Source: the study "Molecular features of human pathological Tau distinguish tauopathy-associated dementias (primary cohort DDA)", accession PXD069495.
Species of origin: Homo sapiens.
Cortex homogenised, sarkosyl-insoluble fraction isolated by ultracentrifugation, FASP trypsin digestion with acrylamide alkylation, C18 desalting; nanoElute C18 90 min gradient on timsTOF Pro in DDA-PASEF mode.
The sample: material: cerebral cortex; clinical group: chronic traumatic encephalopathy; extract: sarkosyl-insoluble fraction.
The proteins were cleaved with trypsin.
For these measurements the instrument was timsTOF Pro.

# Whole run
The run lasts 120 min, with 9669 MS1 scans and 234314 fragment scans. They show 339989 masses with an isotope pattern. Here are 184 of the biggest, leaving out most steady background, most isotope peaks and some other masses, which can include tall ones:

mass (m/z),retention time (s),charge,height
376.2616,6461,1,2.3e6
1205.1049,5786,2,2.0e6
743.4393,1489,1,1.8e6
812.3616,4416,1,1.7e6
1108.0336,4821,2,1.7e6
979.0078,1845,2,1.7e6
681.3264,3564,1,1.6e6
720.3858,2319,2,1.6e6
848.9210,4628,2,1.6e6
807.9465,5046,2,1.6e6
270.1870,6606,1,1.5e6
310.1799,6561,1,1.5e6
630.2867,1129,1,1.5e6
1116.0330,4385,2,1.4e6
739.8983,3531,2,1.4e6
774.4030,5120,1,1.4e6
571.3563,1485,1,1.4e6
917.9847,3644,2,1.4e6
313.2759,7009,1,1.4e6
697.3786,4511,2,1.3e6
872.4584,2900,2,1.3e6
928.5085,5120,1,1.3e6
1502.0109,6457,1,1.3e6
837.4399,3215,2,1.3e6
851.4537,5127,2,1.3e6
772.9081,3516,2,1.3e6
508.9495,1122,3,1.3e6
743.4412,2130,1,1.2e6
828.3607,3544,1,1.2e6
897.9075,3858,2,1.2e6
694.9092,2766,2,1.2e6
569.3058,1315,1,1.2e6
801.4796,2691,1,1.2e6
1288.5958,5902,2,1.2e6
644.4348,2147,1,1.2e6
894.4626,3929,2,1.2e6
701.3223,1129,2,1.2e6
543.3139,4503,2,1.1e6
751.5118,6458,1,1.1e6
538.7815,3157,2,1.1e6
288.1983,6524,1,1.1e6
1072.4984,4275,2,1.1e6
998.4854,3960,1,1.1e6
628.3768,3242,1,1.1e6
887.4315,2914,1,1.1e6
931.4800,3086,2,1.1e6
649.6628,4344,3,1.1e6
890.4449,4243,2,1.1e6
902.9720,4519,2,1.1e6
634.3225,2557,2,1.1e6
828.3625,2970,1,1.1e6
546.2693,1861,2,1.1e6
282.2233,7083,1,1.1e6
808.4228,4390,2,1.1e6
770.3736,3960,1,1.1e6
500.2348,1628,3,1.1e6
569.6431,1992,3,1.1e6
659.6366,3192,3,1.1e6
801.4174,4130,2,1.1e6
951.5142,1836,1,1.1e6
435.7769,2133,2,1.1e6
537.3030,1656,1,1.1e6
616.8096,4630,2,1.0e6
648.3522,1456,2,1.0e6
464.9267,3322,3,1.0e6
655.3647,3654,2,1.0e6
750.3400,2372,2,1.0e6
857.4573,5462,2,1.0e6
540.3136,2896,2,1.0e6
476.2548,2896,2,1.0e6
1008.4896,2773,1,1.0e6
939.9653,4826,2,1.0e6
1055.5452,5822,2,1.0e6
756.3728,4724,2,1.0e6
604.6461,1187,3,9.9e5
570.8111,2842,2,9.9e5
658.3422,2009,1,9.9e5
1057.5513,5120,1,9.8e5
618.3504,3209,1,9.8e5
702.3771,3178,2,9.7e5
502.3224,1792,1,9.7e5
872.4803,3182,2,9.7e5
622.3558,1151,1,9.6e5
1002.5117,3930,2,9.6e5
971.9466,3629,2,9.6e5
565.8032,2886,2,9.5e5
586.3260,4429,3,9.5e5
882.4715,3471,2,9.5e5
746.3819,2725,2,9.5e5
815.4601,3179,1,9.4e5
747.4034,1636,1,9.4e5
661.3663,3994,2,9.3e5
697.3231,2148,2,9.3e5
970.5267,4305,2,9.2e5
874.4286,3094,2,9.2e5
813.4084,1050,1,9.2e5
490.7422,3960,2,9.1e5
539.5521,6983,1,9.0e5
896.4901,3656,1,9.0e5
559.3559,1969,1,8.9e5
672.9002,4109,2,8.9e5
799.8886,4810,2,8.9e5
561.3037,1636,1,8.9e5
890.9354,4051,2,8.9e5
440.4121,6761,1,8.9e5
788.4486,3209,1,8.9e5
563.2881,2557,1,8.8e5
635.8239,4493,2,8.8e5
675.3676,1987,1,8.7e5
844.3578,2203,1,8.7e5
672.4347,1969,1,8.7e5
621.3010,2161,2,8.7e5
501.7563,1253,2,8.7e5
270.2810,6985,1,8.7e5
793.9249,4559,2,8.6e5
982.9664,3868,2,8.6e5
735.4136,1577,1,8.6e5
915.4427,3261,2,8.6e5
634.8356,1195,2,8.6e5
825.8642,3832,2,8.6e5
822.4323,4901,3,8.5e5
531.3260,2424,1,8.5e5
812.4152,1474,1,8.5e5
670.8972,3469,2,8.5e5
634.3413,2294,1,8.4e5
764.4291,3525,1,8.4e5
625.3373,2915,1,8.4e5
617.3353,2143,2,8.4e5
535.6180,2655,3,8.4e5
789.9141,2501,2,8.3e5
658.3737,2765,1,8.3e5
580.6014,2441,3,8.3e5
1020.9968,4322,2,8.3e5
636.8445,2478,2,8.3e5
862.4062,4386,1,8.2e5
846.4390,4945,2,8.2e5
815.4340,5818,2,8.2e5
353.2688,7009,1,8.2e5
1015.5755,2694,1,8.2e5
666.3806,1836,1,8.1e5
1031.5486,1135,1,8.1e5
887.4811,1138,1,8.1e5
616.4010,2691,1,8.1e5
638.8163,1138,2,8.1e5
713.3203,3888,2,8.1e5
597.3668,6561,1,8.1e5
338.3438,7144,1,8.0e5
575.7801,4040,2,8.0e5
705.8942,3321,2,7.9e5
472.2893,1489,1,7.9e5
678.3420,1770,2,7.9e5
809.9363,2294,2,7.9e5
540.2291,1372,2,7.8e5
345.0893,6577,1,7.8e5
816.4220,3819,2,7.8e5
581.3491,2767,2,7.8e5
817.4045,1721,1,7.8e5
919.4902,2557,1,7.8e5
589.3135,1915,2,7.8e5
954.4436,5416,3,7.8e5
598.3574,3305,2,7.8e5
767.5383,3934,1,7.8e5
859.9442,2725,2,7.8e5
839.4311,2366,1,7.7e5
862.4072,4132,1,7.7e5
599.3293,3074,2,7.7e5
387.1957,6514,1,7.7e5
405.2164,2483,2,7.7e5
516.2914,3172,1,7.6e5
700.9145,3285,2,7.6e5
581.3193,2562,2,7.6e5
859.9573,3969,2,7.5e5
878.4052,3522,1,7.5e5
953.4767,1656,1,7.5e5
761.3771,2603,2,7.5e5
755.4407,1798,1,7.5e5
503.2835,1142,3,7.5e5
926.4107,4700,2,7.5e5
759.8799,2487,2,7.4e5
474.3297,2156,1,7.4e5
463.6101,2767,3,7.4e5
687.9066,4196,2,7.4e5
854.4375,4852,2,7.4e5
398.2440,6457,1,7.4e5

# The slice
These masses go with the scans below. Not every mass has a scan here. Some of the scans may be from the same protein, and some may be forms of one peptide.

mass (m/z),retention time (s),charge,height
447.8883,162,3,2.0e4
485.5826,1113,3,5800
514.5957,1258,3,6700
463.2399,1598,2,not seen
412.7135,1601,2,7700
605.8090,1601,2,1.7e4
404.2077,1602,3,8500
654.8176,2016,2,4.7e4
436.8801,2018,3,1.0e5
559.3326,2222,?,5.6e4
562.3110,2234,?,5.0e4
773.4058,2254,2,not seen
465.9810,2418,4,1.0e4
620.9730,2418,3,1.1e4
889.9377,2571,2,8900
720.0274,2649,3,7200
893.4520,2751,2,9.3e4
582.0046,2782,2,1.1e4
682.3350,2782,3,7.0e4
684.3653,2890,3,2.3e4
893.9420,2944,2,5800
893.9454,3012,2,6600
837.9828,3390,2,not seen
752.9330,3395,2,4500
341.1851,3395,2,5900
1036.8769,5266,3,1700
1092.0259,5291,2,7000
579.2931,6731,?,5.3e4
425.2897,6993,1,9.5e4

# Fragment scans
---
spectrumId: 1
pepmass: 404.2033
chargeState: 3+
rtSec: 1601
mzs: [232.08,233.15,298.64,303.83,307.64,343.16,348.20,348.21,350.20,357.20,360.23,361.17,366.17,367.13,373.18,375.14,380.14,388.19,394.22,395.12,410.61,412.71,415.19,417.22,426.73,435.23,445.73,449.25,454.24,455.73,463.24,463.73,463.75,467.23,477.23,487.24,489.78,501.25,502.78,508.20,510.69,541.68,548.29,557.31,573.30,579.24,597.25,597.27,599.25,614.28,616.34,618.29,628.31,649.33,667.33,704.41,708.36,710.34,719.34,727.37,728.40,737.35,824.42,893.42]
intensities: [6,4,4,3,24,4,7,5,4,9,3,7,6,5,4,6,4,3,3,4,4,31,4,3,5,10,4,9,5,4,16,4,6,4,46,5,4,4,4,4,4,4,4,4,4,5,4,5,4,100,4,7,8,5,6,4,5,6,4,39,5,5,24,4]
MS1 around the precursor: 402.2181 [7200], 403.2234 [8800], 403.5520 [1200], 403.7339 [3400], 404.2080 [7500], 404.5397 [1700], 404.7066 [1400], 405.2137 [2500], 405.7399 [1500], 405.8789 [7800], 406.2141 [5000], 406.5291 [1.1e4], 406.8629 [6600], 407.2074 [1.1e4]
Best match: DGLTPLHC(+71.04)GAR (confidence 0.99)
From: Ankyrin-3 (ANK3, Q12955)
Marked peaks: y5 614.28 | y4 477.23 | y6 727.37 | y7²⁺ 412.71 | y7 824.42 | y5²⁺ 307.64 | y8²⁺ 463.24 | int TPLH 449.25 | y6-NH3 710.34 | int C(+71.04)G 232.08 | y8-H2O²⁺ 454.24 | y10²⁺ 548.29 | y5-NH3 597.25

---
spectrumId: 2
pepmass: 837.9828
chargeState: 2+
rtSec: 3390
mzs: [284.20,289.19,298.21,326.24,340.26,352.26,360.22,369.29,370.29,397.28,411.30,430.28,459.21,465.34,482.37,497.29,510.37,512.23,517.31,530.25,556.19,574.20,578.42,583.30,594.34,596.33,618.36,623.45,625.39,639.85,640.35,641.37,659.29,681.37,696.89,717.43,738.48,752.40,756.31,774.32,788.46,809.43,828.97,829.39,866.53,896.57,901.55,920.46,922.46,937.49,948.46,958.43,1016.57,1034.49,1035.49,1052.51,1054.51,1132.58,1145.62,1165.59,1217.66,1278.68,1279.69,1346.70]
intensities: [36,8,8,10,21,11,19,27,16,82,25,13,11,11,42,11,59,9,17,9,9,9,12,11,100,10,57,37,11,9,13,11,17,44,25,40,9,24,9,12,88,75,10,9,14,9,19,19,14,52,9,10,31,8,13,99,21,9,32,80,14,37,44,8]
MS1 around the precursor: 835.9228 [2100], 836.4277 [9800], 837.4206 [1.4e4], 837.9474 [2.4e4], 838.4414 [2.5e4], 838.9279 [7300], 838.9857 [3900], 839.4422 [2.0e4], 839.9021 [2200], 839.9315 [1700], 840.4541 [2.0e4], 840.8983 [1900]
Best match: VALLLLDQGASPHAAAK (confidence 0.99)
From: Ankyrin-3 (ANK3, Q12955)
Marked peaks: y6 594.34 | y11 1052.51 | b4 397.28 | y12 1165.59 | y9 809.43 | b5 510.37 | y10 937.49 | y13 13C 1279.69 | y7 681.37 | a5 482.37 | b6 623.45 | y13 1278.68 | b3 284.20 | int ALLL 411.30 | y8 752.40 | int LLL 340.26 | y10-NH3 920.46 | y4 360.22 | b8 866.53 | y11-NH3 1035.49 | y12²⁺ 583.30 | y5 497.29 | prec-H2O²⁺ 828.97 | b7 738.48 | y13²⁺ 639.85 | int ALL 298.21 | y11-H2O 1034.49 | y3 289.19
Probable second peptide in the scan: TVEEAENIAVTSGVVR/2 at m/z 837.43, with y4 430.28 | b4 459.21 | y5 517.31 | y6 618.36 | b6 659.29 | y7 717.43 | y8 788.46 | y9 901.55

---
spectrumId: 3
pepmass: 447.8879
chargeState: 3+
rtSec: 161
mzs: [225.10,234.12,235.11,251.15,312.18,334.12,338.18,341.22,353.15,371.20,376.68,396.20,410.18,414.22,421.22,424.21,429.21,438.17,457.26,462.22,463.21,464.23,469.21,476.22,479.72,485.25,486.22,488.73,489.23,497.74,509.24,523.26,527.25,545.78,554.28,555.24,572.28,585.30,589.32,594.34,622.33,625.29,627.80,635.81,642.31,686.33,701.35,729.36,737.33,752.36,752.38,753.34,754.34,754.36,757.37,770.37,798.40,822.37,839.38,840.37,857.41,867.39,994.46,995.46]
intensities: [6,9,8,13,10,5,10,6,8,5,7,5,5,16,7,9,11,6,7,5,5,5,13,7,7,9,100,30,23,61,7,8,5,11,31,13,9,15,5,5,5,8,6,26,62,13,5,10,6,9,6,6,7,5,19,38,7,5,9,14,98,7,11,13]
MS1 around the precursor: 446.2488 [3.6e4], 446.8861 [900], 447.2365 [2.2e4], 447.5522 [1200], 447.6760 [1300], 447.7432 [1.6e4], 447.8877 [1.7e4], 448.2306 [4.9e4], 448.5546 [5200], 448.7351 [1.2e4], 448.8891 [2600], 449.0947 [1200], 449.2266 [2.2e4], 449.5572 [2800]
Best match: AYIHSQGVC(+71.04)HR (confidence 0.99)
From: Glycogen synthase kinase-3 alpha (GSK3A, P49840)
Marked peaks: y3 486.22 | y7 857.41 | y5 642.31 | y8²⁺ 497.74 | y6 770.37 | y9²⁺ 554.28 | y8-H2O²⁺ 488.73 | y10²⁺ 635.81 | y8-NH3²⁺ 489.23 | b7 757.37 | int YIH 414.22 | y4 585.30 | y7-NH3 840.37 | y8 13C 995.46 | y3-NH3 469.21 | y7²⁺ 429.21 | y8 994.46 | int IHS 338.18 | y2 312.18 | b4-H2O²⁺ 234.12 | y7-H2O 839.38 | b5 572.28 | b4 485.25 | b2 235.11 | y5-NH3 625.29 | int HSQ 353.15 | a4 457.26 | y6-NH3 753.34 | int HS 225.10

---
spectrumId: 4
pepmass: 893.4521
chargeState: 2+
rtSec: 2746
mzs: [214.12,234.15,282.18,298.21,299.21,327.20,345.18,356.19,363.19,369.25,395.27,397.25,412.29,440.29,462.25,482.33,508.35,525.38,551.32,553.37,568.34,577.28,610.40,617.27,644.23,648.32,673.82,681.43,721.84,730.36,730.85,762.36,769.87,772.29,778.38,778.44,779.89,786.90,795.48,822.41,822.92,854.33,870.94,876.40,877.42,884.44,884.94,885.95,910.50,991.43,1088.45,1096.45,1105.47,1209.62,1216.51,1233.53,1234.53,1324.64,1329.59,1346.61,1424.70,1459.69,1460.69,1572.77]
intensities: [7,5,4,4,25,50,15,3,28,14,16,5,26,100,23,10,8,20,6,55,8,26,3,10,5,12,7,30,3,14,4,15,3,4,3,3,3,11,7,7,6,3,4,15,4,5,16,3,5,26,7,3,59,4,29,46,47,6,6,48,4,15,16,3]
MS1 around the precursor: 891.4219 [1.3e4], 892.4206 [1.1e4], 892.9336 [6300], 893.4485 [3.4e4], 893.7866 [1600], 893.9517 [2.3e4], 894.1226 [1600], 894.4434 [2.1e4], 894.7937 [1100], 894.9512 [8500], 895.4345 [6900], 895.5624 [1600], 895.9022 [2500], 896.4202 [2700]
Best match: AAALLLQNDNNADVESK (confidence 0.99)
From: Ankyrin-3 (ANK3, Q12955)
Marked peaks: b5 440.29 | y10 1105.47 | b6 553.37 | b4 327.20 | y12 1346.61 | y11 13C 1234.53 | y11 1233.53 | b7 681.43 | y11-NH3 1216.51 | y3 363.19 | y9 991.43 | a5 412.29 | y5 577.28 | a4 299.21 | y4 462.25 | a6 525.38 | prec-NH3²⁺ 884.94 | y13 13C 1460.69 | y13 1459.69 | y8 876.40 | y3-H2O 345.18 | y7 762.36 | int AALL 369.25 | y13²⁺ 730.36 | y6 648.32 | y14²⁺ 786.90 | y11²⁺ 617.27 | b8 795.48 | y15²⁺ 822.41 | y12²⁺ 673.82 | b3 214.12 | y10-NH3 1088.45 | y12-NH3 1329.59 | b13 1324.64 | prec-H2O²⁺ 884.44 | y2 234.15 | b9 910.50 | b12 1209.62 | int LQN 356.19 | y14-NH3²⁺ 778.38 | y13-NH3²⁺ 721.84 | y14 1572.77 | b8-NH3 778.44

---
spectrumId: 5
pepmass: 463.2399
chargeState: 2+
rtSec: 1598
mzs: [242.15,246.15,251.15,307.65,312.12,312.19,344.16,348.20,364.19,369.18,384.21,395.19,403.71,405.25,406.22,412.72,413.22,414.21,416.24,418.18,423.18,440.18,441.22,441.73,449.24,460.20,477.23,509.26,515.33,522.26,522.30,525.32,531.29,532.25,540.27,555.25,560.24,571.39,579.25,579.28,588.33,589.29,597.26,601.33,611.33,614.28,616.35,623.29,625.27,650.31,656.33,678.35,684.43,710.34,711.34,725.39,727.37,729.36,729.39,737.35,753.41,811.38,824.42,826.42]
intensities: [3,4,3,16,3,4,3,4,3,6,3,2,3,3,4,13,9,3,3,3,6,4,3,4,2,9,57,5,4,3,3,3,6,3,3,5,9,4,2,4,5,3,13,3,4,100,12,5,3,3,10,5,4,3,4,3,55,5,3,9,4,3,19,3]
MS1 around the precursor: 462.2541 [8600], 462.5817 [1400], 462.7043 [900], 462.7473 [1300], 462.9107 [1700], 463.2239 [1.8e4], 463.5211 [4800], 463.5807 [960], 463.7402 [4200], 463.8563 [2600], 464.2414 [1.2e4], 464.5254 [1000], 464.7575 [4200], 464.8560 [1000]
Compared with scan 1, the neutral mass is about 285.12 Da lighter. Recurring here: scan 1's y4, y5, y5²⁺, y6, y7 and y7²⁺.
Best match: TPLHC(+71.04)GAR (confidence 0.99)
From: Ankyrin-3 (ANK3, Q12955)
Marked peaks: y5 614.28 | y4 477.23 | y6 727.37 | y7 824.42 | y5²⁺ 307.65 | y5-NH3 597.26 | y7²⁺ 412.72 | y4-NH3 460.20 | b5 623.29 | int PLHC(+71.04)G 579.28 | y2 246.15 | b3 312.19 | int HC(+71.04)GA 440.18 | int LH 251.15 | y6-NH3 710.34 | y6²⁺ 364.19 | int PLHC(+71.04)GA 650.31 | b4 449.24

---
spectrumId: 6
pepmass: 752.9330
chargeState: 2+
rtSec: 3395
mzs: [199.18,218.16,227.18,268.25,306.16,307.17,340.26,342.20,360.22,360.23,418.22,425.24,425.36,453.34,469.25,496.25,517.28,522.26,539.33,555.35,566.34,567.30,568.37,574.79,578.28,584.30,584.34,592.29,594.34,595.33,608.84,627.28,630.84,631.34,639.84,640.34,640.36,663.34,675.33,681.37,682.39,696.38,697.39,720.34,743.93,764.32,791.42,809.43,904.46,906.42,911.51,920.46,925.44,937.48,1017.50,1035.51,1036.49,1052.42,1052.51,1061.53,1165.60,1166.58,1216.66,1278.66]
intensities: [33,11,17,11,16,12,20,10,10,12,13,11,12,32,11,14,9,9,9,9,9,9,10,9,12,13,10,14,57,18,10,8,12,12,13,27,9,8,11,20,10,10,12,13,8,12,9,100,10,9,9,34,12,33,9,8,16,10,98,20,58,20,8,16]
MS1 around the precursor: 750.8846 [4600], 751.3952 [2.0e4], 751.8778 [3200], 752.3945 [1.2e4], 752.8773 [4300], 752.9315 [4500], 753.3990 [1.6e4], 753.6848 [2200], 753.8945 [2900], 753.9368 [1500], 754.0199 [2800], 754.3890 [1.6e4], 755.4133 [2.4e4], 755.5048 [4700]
Against scan 2, this peptide measures about 170.10 Da lighter. The peaks in common include that scan's y6, y7, y9, y10, y11, y12, y13 and y13²⁺. Shifted by that mass: scan 2's b6 to 453.34 (b4 here), b7 to 568.37 (b5 here).
Best match: LLLLDQGASPHAAAK (confidence 0.99)
From: Ankyrin-3 (ANK3, Q12955)
Marked peaks: y9 809.43 | y11 1052.51 | y12 1165.60 | y6 594.34 | y10-NH3 920.46 | y10 937.48 | b4 453.34 | y7 681.37 | b3 340.26 | b2 227.18 | y13 1278.66 | y13²⁺ 639.84 | y13-H2O²⁺ 630.84 | y13-NH3²⁺ 631.34 | y10²⁺ 469.25 | y14²⁺ 696.38 | b5 568.37 | b12²⁺ 608.84 | y4 360.22 | b9 911.51 | y9-H2O 791.42 | y12-NH3²⁺ 574.79 | prec-H2O²⁺ 743.93 | b12 1216.66

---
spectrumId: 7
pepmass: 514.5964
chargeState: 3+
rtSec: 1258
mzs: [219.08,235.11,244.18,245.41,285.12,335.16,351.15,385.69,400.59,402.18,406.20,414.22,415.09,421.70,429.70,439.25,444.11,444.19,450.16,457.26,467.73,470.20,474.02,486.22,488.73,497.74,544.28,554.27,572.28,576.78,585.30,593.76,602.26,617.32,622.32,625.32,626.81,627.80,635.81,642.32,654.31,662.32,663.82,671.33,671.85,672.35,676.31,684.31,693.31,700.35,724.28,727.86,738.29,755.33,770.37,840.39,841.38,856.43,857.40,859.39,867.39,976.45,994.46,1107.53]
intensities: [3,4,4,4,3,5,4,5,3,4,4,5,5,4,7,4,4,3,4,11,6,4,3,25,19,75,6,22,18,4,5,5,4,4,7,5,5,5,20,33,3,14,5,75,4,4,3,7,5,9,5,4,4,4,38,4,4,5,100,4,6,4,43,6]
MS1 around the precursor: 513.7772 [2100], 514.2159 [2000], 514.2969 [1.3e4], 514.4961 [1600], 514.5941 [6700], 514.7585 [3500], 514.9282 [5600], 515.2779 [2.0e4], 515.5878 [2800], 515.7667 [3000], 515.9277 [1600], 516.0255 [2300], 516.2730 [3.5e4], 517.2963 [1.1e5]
Relative to scan 3, this peptide measures about 200.13 Da heavier. Shared peaks include that scan's y4, y5, y6, y7, y8, y8²⁺, y9²⁺ and y10²⁺.
Best match: SLAYIHSQGVC(+71.04)HR (confidence 0.99)
From: Glycogen synthase kinase-3 alpha (GSK3A, P49840)
Marked peaks: y7 857.40 | y11²⁺ 671.33 | y8²⁺ 497.74 | y8 994.46 | y6 770.37 | y5 642.32 | y3 486.22 | y9²⁺ 554.27 | y10²⁺ 635.81 | y8-H2O²⁺ 488.73 | y11-H2O²⁺ 662.32 | y6²⁺ 385.69 | int YIH 414.22 | y4 585.30 | y10-H2O²⁺ 626.81 | y7-NH3 840.39 | y8-H2O 976.45 | int AY 235.11 | y12²⁺ 727.86

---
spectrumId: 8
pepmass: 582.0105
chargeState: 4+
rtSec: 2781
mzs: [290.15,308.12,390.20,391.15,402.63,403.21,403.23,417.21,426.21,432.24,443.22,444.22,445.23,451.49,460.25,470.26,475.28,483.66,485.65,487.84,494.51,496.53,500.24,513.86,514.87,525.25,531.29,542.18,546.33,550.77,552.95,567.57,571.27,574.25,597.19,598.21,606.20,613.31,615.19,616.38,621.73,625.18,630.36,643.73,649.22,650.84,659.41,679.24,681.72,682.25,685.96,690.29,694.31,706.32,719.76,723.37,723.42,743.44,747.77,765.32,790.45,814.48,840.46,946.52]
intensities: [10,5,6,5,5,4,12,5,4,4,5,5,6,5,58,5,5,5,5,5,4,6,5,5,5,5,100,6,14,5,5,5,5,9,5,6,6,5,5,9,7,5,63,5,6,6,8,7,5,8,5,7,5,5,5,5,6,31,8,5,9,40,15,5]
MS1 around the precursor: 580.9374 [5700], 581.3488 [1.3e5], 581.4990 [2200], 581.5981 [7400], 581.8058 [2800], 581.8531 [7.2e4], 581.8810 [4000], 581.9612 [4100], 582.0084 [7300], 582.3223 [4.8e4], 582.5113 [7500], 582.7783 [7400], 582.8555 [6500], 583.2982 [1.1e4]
Best match: NIDDGTSDRPYSHALVAGIDR and an iron(III) ion in place of three protons (+52.911 Da), position not fixed by the fragments (confidence 0.40)
From: Large ribosomal subunit protein eL27 (RPL27, P61353), if the peptide is right
Marked peaks: y5 531.29 | y6 630.36 | y4 460.25 | y8 814.48 | y7 743.44 | y3 403.23 | y2 290.15 | y4-NH3 443.22 | y15³⁺ 552.95

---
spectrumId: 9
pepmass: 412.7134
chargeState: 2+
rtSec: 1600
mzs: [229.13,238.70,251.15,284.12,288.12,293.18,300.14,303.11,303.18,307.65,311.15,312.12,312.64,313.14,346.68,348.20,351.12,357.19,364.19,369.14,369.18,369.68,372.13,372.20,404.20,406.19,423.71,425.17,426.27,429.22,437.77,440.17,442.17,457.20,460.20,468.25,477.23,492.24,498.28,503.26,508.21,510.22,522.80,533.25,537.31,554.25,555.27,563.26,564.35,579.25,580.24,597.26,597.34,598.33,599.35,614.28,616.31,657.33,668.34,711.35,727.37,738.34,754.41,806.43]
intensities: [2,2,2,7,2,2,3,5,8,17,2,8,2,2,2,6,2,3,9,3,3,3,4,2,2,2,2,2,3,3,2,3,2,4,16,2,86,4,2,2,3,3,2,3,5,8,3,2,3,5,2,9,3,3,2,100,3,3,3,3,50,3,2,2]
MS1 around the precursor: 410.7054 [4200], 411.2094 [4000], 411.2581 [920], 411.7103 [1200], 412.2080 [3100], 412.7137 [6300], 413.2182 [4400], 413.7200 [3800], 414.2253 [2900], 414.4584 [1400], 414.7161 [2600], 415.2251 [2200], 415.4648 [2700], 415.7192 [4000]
Compared with scan 5, this peptide measures about 101.05 Da lighter. Shared peaks include that scan's y4, y5, y5²⁺, y6 and y6²⁺.
Best match: PLHC(+71.04)GAR (confidence 0.95)
From: Ankyrin-3 (ANK3, Q12955)
Marked peaks: y5 614.28 | y4 477.23 | y6 727.37 | y5²⁺ 307.65 | y4-NH3 460.20 | y5-NH3 597.26 | y6²⁺ 364.19 | y3 303.18 | b3 348.20 | int C(+71.04)GA 303.11 | int HC(+71.04)GA 440.17 | int HC(+71.04)G 369.14 | prec-NH3²⁺ 404.20 | int LH 251.15 | y2-NH3 229.13

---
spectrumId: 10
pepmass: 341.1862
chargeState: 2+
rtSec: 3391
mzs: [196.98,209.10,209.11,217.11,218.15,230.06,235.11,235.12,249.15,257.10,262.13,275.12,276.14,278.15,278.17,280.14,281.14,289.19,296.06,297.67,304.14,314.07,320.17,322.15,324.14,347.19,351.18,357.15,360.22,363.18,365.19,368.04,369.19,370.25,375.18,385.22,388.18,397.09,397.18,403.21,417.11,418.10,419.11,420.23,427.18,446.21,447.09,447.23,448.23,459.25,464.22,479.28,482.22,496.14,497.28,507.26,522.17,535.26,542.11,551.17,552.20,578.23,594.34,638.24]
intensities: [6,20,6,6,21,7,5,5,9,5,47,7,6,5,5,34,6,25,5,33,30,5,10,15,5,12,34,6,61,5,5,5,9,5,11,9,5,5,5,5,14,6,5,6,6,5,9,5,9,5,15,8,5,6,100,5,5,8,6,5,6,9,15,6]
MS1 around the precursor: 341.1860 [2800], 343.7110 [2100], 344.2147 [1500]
Relative to scan 2, this peptide measures about 993.59 Da lighter. Recurring here: scan 2's y3, y4, y5 and y6.
Best match: SPHAAAK (confidence 0.99)
From: Ankyrin-3 (ANK3, Q12955)
Marked peaks: y5 497.28 | y4 360.22 | int HAA 280.14 | y6²⁺ 297.67 | b3-H2O 304.14 | y3 289.19 | y2 218.15 | int HA 209.10 | y6 594.34 | b5 464.22 | b3 322.15 | b4-H2O 375.18 | y5²⁺ 249.15 | int PHAAA 448.23 | b6 535.26 | b5-H2O 446.21 | int PH 235.12

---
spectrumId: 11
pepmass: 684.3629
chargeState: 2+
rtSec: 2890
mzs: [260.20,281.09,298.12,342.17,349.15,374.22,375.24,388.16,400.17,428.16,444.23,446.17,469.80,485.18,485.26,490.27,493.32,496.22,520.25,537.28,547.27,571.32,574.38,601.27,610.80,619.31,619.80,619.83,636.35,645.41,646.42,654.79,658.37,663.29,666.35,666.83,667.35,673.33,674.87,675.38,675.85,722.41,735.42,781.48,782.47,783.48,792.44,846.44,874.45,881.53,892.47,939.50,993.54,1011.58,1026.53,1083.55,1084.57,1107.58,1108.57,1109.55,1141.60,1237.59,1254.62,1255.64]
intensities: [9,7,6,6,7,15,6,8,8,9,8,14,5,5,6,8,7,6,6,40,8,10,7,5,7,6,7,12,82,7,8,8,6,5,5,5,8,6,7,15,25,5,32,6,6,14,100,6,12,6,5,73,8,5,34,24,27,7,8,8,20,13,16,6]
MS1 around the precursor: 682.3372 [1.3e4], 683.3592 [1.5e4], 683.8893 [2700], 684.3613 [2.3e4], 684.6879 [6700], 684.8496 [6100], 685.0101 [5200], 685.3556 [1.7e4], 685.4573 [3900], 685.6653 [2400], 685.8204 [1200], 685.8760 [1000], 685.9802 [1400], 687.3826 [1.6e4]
Best match: IGNGSFGVVYQAR (confidence 0.99)
From: Glycogen synthase kinase-3 alpha (GSK3A, P49840)
Marked peaks: y7 792.44 | y5 636.35 | y8 939.50 | y4 537.28 | y9 1026.53 | y6 735.42 | y10 13C 1084.57 | prec-NH3²⁺ 675.85 | y10 1083.55 | y12 1254.62 | y3 374.22 | y12-NH3 1237.59 | y5-NH3 619.31 | y4-NH3 520.25 | b4 342.17

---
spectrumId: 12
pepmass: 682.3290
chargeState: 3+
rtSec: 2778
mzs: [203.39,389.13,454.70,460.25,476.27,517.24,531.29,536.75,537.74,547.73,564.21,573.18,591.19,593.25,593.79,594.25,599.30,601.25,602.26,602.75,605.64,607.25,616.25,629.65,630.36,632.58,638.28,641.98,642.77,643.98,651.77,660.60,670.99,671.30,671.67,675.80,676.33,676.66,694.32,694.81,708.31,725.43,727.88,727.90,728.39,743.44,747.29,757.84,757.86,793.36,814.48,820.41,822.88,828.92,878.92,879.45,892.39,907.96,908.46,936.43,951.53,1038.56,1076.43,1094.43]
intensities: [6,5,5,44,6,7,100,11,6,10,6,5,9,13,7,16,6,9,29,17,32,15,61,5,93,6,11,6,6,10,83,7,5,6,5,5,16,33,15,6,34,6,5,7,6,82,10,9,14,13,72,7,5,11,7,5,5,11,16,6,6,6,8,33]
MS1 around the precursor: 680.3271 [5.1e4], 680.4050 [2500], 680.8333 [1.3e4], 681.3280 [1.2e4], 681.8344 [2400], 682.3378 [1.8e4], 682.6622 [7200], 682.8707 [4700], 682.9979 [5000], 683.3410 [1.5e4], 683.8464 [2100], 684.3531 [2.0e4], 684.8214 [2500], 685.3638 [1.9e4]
Best match: DDGTSDRPYSHALVAGIDR (confidence 0.99)
From: Large ribosomal subunit protein eL27 (RPL27, P61353)
Marked peaks: y5 531.29 | y6 630.36 | b12²⁺ 651.77 | y7 743.44 | y8 814.48 | b11²⁺ 616.25 | y4 460.25 | b13²⁺ 708.31 | prec-NH3³⁺ 676.66 | b10 1094.43 | y17³⁺ 605.64 | y17²⁺ 13C 908.46 | prec-H2O³⁺ 676.33 | b11-H2O²⁺ 607.25 | b15²⁺ 793.36 | y15²⁺ 828.92 | y17²⁺ 907.96 | y18³⁺ 643.98 | b7 747.29 | b10²⁺ 547.73 | b6 591.19 | b14²⁺ 757.84 | b10-H2O 1076.43 | y15-NH3²⁺ 820.41 | y13²⁺ 727.90 | y9²⁺ 476.27 | y7-H2O 725.43 | y9 951.53 | b12-H2O²⁺ 642.77 | y10 1038.56 | b6-H2O 573.18 | b4 389.13 | y16²⁺ 879.45

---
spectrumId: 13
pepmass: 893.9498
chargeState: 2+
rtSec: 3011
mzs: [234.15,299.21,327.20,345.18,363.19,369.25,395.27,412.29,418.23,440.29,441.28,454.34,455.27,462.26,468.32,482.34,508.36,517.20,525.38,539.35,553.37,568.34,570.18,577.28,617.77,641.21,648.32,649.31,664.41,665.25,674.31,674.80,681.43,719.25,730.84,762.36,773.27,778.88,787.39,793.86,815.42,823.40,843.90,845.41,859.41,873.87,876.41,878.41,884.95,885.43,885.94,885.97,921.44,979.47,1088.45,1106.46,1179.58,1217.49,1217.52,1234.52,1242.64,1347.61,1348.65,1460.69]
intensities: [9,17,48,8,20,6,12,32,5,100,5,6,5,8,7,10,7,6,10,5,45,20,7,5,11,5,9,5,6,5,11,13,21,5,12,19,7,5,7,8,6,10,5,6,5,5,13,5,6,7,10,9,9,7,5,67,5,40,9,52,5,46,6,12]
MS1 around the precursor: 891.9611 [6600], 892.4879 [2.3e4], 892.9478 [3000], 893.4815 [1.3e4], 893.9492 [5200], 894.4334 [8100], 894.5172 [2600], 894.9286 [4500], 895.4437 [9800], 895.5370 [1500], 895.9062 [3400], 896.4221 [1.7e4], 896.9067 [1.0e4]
Relative to scan 4, the neutral mass is about 1.00 Da heavier. Shared peaks include scan 4's b7, y2, y3, y4, y5, y6, y7 and y8. Shifted by that mass, divided by the ion's charge: that scan's y10 to 1106.46, y11 to 1234.52, y11²⁺ to 617.77, y12 to 1347.61, y12²⁺ to 674.31.
Best match: AAALLLQN(+0.98)DNNADVESK (confidence 0.90); or AAALLLQNDN(+0.98)NADVESK (confidence 0.05)
The site of the modification is ambiguous.
From: Ankyrin-3 (ANK3, Q12955)
Marked peaks, taking the likeliest candidate: b5 440.29 | y10 1106.46 | y11 1234.52 | b4 327.20 | y12 1347.61 | b6 553.37 | y11-NH3 1217.49 | a5 412.29 | b7 681.43 | y3 363.19 | y7 762.36 | a4 299.21 | y8 876.41 | y13²⁺ 730.84 | y13 1460.69 | y11²⁺ 617.77 | y12²⁺ 674.31 | prec-NH3²⁺ 13C 885.94 | a6 525.38 | y2 234.15 | y6 648.32 | y3-H2O 345.18 | y4 462.26 | y14²⁺ 787.39 | prec-NH3²⁺ 885.43 | int LLLQ 468.32 | b7-NH3 664.41 | int AALL 369.25 | prec-H2O²⁺ 884.95 | y10-H2O 1088.45 | y14-NH3²⁺ 778.88 | y5 577.28

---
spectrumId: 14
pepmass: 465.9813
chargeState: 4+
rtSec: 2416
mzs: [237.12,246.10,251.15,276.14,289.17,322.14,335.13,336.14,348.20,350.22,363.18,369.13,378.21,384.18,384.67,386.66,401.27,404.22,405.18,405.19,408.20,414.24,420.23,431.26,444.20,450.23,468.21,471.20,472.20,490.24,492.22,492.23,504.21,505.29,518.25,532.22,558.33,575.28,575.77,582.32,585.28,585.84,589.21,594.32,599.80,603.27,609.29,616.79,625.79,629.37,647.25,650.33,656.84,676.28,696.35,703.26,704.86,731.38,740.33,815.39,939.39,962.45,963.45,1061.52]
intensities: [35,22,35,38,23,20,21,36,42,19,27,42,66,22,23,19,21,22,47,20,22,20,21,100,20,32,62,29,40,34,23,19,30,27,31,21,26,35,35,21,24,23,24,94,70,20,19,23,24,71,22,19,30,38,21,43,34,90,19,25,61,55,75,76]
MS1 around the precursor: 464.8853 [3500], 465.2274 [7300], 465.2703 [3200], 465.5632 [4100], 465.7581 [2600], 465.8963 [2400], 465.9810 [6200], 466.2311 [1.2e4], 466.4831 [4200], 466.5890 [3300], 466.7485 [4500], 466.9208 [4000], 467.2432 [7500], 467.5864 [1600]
Best match: MGYTPLHVGC(+71.04)HYGNIK (confidence 0.90)
From: Ankyrin-3 (ANK3, Q12955)
Marked peaks: y4 431.26 | y5 594.32 | y6 731.38 | y9 1061.52 | y10²⁺ 599.80 | y8 962.45 | int GC(+71.04)H 369.13 | int PLH 348.20 | y12²⁺ 704.86 | b8²⁺ 450.23 | int YGN 335.13 | y12-NH3²⁺ 696.35 | b5-H2O 532.22 | int GYT 322.14 | int LHV 350.22

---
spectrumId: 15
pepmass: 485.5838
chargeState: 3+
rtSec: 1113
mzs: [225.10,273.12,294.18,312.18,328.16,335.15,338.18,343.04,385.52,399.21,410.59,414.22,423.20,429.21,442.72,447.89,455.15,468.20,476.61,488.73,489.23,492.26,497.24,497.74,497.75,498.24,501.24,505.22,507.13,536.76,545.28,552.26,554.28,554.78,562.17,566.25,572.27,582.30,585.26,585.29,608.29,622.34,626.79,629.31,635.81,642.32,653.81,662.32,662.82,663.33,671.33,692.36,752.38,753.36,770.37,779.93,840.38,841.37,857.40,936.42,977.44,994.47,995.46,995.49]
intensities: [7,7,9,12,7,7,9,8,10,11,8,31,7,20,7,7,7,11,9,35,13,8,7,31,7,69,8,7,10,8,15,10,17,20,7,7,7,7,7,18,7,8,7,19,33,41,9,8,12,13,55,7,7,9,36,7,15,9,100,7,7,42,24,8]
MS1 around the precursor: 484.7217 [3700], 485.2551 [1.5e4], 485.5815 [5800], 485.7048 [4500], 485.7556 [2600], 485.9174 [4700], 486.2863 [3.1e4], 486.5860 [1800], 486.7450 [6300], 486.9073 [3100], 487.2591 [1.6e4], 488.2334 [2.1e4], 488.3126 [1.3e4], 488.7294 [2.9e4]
Relative to scan 7, the neutral mass is about 87.04 Da lighter. The peaks in common include that scan's y5, y6, y7, y8, y8²⁺, y9²⁺, y10²⁺ and y11²⁺.
Best match: LAYIHSQGVC(+71.04)HR (confidence 0.99)
From: Glycogen synthase kinase-3 alpha (GSK3A, P49840)
Marked peaks: y7 857.40 | y11²⁺ 671.33 | y8 994.47 | y5 642.32 | y6 770.37 | y8-H2O²⁺ 488.73 | y10²⁺ 635.81 | y8²⁺ 497.74 | y9²⁺ 13C 554.78 | y7²⁺ 429.21 | y4 585.29 | y9²⁺ 554.28 | y7-NH3 840.38 | y9-H2O²⁺ 545.28 | y8-NH3²⁺ 489.23 | y11-NH3²⁺ 662.82 | y2 312.18 | int GVC(+71.04)H 468.20 | y6-NH3 753.36 | int IHS 338.18 | y11-H2O²⁺ 662.32 | int HS 225.10 | int SQG 273.12 | y11³⁺ 447.89 | y8-NH3 977.44

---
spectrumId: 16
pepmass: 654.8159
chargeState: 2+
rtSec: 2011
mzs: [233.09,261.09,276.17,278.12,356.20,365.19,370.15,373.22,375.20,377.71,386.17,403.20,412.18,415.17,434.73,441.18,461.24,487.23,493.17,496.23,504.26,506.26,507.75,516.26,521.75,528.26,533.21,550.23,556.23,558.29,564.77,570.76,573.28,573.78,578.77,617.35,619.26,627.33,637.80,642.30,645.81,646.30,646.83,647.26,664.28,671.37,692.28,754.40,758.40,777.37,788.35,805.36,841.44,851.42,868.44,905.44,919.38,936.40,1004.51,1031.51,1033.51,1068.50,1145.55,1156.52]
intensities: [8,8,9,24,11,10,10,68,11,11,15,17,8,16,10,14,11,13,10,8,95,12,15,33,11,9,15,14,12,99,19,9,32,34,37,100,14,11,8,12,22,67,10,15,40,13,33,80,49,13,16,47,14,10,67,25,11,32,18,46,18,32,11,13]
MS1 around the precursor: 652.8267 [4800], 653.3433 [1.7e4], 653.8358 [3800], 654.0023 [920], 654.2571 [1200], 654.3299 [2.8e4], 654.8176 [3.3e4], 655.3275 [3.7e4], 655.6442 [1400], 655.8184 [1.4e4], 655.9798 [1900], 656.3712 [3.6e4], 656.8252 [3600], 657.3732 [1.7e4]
Best match: YNYNHLMPTR (confidence 0.99)
From: Large ribosomal subunit protein eL27 (RPL27, P61353)
Marked peaks: y5 617.35 | y4 504.26 | y6 754.40 | y3 373.22 | prec-NH3²⁺ 646.30 | y7 868.44 | b6 805.36 | y8 1031.51 | a5 664.28 | y9²⁺ 13C 573.78 | y8²⁺ 516.26 | b5 692.28 | b7 936.40 | y9²⁺ 573.28 | b2 278.12 | prec-H2O²⁺ 645.81 | y9-NH3²⁺ 564.77 | b6-NH3 788.35 | int YNH 415.17 | y8-NH3²⁺ 507.75 | b3 441.18 | a6 777.37 | y4-NH3 487.23 | y9 1145.55 | b7-NH3 919.38 | y6²⁺ 377.71 | y3-NH3 356.20 | y7-NH3 851.42 | int NHL 365.19 | y7²⁺ 434.73 | y2 276.17 | int YNHL 528.26 | int NHLM 496.23 | b2-NH3 261.09

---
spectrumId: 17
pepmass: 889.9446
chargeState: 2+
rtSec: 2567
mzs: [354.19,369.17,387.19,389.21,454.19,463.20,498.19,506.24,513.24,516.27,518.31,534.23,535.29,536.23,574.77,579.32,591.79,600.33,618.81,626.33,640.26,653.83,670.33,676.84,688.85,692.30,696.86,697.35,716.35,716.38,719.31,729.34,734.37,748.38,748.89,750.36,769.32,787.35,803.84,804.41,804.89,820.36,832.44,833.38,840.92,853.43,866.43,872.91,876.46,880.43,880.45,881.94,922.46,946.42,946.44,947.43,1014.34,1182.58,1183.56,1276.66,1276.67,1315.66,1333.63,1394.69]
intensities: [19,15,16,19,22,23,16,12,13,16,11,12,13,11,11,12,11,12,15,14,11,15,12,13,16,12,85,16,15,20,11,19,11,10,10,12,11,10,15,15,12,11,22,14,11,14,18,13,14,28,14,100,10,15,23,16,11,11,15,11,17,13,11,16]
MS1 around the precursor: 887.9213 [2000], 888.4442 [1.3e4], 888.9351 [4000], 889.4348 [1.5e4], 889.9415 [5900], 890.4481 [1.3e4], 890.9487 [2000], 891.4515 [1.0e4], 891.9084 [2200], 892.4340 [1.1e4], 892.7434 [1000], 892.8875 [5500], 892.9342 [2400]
Best match: (+27.99)-SGLTPLHVAAHYDNQK (confidence 0.25); or S(+27.99)GLTPLHVAAHYDNQK (confidence 0.15)
The site of the modification is ambiguous.
From: Ankyrin-3 (ANK3, Q12955), if the peptide is right
Marked peaks, taking the likeliest candidate: y12²⁺ 696.86 | y8 946.44 | y15²⁺ 832.44 | b7-H2O 716.38 | y3 389.21 | b4 387.19 | b4-H2O 369.17 | b6-H2O 579.32 | int PLHVA 518.31 | y10 1182.58 | y10²⁺ 591.79 | b7 734.37 | y6-NH3 787.35

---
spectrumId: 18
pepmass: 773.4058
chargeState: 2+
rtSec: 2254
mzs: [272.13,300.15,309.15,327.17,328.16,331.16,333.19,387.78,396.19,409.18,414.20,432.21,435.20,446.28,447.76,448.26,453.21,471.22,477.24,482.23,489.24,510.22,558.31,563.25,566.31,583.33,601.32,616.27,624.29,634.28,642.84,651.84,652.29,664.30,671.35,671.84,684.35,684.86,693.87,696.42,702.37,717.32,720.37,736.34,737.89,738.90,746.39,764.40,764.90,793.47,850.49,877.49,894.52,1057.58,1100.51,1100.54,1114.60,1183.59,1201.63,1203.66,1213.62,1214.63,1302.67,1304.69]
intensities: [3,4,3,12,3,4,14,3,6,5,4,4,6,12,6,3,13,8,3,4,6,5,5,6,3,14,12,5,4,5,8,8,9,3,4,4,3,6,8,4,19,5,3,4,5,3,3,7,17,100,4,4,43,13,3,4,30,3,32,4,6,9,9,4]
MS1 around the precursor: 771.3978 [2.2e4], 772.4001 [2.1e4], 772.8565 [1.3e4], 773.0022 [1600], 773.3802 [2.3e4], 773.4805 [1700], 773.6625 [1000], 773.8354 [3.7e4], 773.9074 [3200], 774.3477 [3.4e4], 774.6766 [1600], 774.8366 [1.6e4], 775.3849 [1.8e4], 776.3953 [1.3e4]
Best match: AATTSGYTPLHLSAR (confidence 0.99)
From: Ankyrin-3 (ANK3, Q12955)
Marked peaks: y7 793.47 | y8 894.52 | y11 1201.63 | y10 1114.60 | y13²⁺ 702.37 | prec-NH3²⁺ 764.90 | y5 583.33 | y3 333.19 | y9 1057.58 | b4-H2O 327.17 | y4 446.28 | y11²⁺ 601.32 | b7 652.29 | y12 1302.67 | y12²⁺ 651.84 | y12-H2O²⁺ 642.84 | b6-H2O 471.22 | prec-H2O²⁺ 764.40 | b12 1213.62 | y8²⁺ 447.76 | b6 489.24 | b7-H2O 634.28 | y14²⁺ 737.89 | b5-H2O 414.20 | b5 432.21 | y6 696.42 | b11 1100.54 | y8-NH3 877.49 | y5-NH3 566.31

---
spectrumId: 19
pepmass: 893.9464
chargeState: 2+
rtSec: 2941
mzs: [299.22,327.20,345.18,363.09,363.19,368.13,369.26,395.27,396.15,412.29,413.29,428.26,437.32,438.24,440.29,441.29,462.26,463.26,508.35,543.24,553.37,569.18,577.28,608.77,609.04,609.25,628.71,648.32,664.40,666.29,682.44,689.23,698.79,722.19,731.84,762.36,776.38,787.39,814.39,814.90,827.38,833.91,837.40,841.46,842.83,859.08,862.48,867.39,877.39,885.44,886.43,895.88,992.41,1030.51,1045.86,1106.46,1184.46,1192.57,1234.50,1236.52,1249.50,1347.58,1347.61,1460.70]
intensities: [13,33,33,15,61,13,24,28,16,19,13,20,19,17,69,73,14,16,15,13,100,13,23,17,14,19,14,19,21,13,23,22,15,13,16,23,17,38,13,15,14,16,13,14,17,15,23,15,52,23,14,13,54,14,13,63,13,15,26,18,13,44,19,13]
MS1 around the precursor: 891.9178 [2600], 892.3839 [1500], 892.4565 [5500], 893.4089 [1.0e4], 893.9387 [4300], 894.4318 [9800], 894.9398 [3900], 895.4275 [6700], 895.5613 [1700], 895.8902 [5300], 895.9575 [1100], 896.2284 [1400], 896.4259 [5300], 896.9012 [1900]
The same precursor as scan 13. A modification may sit on another residue here, which would move the fragments between the two sites. Shared peaks include scan 13's y4, y5, y6, y7, y10, y12, y13 and y14²⁺.
Best match: AAALLLQNDN(+0.98)NADVESK (confidence 0.90); or AAALLLQNDNN(+0.98)ADVESK (confidence 0.10)
The site of the modification is ambiguous.
From: Ankyrin-3 (ANK3, Q12955)
Marked peaks, taking the likeliest candidate: b6 553.37 | b5 440.29 | y10 1106.46 | y3 363.19 | y9 992.41 | y8 877.39 | y14²⁺ 787.39 | y3-H2O 345.18 | b4 327.20 | y5 577.28 | y7 762.36 | prec-NH3²⁺ 885.44 | b7-NH3 664.40 | y11-NH3²⁺ 609.25 | a5 412.29 | y12 1347.61 | y6 648.32 | y11-H2O²⁺ 608.77 | y15-NH3²⁺ 13C 814.90 | y4 462.26 | y13 1460.70 | y15-NH3²⁺ 814.39

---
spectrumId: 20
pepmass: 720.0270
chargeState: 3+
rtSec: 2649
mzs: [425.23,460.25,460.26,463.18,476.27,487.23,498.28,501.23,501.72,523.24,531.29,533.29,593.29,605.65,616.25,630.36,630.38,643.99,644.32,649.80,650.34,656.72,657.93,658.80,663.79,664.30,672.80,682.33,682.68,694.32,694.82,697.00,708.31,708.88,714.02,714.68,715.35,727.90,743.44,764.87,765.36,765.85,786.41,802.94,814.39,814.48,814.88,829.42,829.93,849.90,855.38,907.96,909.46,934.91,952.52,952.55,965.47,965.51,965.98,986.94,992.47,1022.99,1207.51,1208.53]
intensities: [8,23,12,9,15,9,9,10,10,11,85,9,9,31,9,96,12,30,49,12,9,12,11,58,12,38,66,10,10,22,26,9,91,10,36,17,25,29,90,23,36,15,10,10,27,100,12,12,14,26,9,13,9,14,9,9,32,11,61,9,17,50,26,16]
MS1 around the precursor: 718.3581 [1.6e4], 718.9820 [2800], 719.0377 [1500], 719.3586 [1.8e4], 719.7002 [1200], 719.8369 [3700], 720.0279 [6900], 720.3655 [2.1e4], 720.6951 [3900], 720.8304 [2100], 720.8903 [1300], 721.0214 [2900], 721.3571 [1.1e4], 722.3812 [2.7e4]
Relative to scan 12, the neutral mass is about 113.09 Da heavier. Recurring here: scan 12's y6, y7, y8, y9²⁺, y13²⁺, y17²⁺, y17³⁺ and y18³⁺. Shifted by that mass, divided by the ion's charge: scan 12's b11²⁺ to 672.80 (b12²⁺ here), b12²⁺ to 708.31 (b13²⁺ here), b14²⁺ to 814.39 (b15²⁺ here), b15²⁺ to 849.90 (b16²⁺ here).
Best match: IDDGTSDRPYSHALVAGIDR (confidence 0.99)
From: Large ribosomal subunit protein eL27 (RPL27, P61353)
Marked peaks: y8 814.48 | y6 630.36 | b13²⁺ 708.31 | y7 743.44 | y5 531.29 | b12²⁺ 672.80 | y18²⁺ 13C 965.98 | y19²⁺ 1022.99 | y18³⁺ 13C 644.32 | prec-H2O³⁺ 714.02 | y18²⁺ 965.47 | y17³⁺ 605.65 | y18³⁺ 643.99 | y13²⁺ 727.90 | b15²⁺ 814.39 | b16²⁺ 849.90 | y4 460.25 | b19²⁺ 992.47 | y9²⁺ 476.27 | y17²⁺ 907.96 | b12-H2O²⁺ 663.79 | y19³⁺ 682.33

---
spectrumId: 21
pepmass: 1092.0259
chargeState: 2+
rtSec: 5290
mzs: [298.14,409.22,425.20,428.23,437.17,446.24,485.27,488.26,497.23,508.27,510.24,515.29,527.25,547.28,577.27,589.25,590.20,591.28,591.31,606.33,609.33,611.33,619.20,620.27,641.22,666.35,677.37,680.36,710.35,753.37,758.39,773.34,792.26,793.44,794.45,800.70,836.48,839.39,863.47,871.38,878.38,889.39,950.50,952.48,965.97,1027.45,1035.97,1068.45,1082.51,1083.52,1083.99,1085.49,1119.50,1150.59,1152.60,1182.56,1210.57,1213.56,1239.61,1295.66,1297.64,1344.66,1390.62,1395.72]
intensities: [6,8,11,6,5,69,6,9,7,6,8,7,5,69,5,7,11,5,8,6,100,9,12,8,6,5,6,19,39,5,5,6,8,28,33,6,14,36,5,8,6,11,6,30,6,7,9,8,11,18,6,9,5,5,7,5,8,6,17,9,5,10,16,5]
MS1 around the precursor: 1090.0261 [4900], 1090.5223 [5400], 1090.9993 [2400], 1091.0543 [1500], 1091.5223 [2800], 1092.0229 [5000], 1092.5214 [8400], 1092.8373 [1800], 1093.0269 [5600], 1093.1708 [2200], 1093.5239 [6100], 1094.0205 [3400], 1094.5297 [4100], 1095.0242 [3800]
Best match: TPPEAIALC(+47.98)SSLLEYTPSSR (confidence 0.90)
From: Glycogen synthase kinase-3 alpha (GSK3A, P49840)
Marked peaks: b6 609.33 | y5 547.28 | y4 446.24 | y6 710.35 | y7 839.39 | y8 952.48 | b8 793.44 | b7 680.36 | prec-NH3²⁺ 1083.52 | y11 1239.61 | y12 1390.62 | b4 425.20 | b13 1344.66 | b6-H2O 591.31 | y10 1152.60 | b12-H2O 1213.56 | y4-H2O 428.23 | int PEA 298.14

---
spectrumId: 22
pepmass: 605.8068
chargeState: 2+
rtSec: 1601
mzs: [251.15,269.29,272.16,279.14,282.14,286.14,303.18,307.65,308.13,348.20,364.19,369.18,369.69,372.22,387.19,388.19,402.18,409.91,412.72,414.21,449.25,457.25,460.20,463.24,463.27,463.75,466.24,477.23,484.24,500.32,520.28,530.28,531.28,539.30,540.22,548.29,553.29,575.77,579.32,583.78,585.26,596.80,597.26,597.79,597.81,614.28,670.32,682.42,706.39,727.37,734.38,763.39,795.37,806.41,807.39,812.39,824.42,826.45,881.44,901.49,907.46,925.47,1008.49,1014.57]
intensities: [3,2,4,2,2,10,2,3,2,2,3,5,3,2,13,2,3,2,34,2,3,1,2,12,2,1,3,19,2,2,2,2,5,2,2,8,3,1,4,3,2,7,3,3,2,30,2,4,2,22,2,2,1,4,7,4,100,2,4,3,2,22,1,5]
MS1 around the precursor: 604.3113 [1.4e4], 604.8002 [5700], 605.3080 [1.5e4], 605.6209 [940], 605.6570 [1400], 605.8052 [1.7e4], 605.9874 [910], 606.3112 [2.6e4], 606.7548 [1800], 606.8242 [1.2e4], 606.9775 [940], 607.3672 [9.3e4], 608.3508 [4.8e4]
The same neutral mass as scan 1, in a different charge state and at about the same time. The peaks in common include scan 1's y4, y5, y5²⁺, y6, y7, y7²⁺, y8²⁺ and y10²⁺.
Best match: DGLTPLHC(+71.04)GAR (confidence 0.99)
From: Ankyrin-3 (ANK3, Q12955)
Marked peaks: y7 824.42 | y7²⁺ 412.72 | y5 614.28 | y8 925.47 | y6 727.37 | y4 477.23 | b4 387.19 | y8²⁺ 463.24 | b3 286.14 | y10²⁺ 548.29 | y7-NH3 807.39 | prec-H2O²⁺ 596.80 | b4-H2O 369.18 | b6-H2O 579.32 | int GLT 272.16 | y5-NH3 597.26 | y5²⁺ 307.65 | int LH 251.15 | int TPLH 449.25 | b5-H2O 466.24 | y6²⁺ 364.19 | y3 303.18 | b7 734.38 | y8-H2O 907.46 | y4-NH3 460.20 | int PLH 348.20 | a7 706.39 | b5 484.24

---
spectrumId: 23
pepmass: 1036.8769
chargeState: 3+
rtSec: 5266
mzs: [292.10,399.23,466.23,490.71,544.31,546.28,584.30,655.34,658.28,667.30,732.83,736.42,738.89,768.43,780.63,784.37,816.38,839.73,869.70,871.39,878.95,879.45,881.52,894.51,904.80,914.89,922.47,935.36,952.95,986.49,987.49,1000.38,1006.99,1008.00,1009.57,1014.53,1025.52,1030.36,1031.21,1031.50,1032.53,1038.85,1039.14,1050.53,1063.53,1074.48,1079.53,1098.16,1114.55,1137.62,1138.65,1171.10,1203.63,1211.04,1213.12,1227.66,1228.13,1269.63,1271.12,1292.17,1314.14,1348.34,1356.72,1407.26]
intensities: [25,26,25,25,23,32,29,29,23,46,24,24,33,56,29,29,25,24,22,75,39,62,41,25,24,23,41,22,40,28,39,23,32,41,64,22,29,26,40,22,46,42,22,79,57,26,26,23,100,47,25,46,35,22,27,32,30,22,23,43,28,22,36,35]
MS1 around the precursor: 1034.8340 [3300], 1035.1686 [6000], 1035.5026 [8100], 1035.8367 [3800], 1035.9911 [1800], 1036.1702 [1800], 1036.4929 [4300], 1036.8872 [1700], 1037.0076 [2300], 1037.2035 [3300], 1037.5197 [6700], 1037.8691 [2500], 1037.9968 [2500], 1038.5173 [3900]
Best match: ADIVQQLLQQGASPNAATTSGYTPLHLSAR (confidence 0.90)
From: Ankyrin-3 (ANK3, Q12955)
Marked peaks: y22²⁺ 1114.55 | y21²⁺ 1050.53 | b9 1009.57 | y17²⁺ 13C 879.45 | b7 768.43 | b10 1137.62 | y23²⁺ 1171.10 | b8 881.52 | y18²⁺ 922.47 | prec-NH3³⁺ 1031.21 | y17²⁺ 878.95 | y24²⁺ 1227.66 | b6 655.34 | y20²⁺ 986.49 | b4 399.23 | y8 894.51

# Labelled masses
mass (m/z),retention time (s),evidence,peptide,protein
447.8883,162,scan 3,AYIHSQGVC(+71.04)HR,GSK3A
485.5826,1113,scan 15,LAYIHSQGVC(+71.04)HR,GSK3A
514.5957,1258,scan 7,SLAYIHSQGVC(+71.04)HR,GSK3A
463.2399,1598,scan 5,TPLHC(+71.04)GAR,ANK3
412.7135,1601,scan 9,PLHC(+71.04)GAR,ANK3
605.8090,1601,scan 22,DGLTPLHC(+71.04)GAR,ANK3
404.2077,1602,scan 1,DGLTPLHC(+71.04)GAR,ANK3
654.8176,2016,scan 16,YNYNHLMPTR,RPL27
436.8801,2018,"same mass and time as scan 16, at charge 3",YNYNHLMPTR,RPL27
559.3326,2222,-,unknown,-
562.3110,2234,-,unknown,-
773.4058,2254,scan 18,AATTSGYTPLHLSAR,ANK3
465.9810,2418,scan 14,MGYTPLHVGC(+71.04)HYGNIK,ANK3
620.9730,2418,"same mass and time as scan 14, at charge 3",MGYTPLHVGC(+71.04)HYGNIK,ANK3
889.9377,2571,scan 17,(+27.99)-SGLTPLHVAAHYDNQK (only a guess),"ANK3, if the peptide is right"
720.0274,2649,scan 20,IDDGTSDRPYSHALVAGIDR,RPL27
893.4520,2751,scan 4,AAALLLQNDNNADVESK,ANK3
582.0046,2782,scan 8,"NIDDGTSDRPYSHALVAGIDR plus an iron(III) ion in place of three protons (+52.911 Da), site not determined (only a guess)","RPL27, if the peptide is right"
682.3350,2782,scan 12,DDGTSDRPYSHALVAGIDR,RPL27
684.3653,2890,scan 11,IGNGSFGVVYQAR,GSK3A
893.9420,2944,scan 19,AAALLLQNDN(+0.98)NADVESK (site uncertain),ANK3
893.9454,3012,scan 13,AAALLLQN(+0.98)DNNADVESK (site uncertain),ANK3
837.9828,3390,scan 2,VALLLLDQGASPHAAAK,ANK3
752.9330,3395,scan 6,LLLLDQGASPHAAAK,ANK3
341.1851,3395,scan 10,SPHAAAK,ANK3
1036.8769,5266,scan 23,ADIVQQLLQQGASPNAATTSGYTPLHLSAR,ANK3
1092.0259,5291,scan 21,TPPEAIALC(+47.98)SSLLEYTPSSR,GSK3A
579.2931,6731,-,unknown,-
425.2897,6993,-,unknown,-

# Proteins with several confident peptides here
- Scans 1, 2, 4, 5, 6, 9, 10, 13, 14, 18, 19, 22 and 23: 10 peptides of Ankyrin-3 (ANK3, Q12955). These scans cover residues 217-233, 300-310, 512-541, 613-629 and 729-744 of its 4377 residues. Scan 17 may belong here too.
- Scans 3, 7, 11, 15 and 21: 5 peptides of Glycogen synthase kinase-3 alpha (GSK3A, P49840). These scans cover residues 125-137, 231-243 and 372-391 of its 483 residues.
- Scans 12, 16 and 20: 3 peptides of Large ribosomal subunit protein eL27 (RPL27, P61353). These scans cover residues 29-48 and 75-84 of its 136 residues. Scan 8 may belong here too.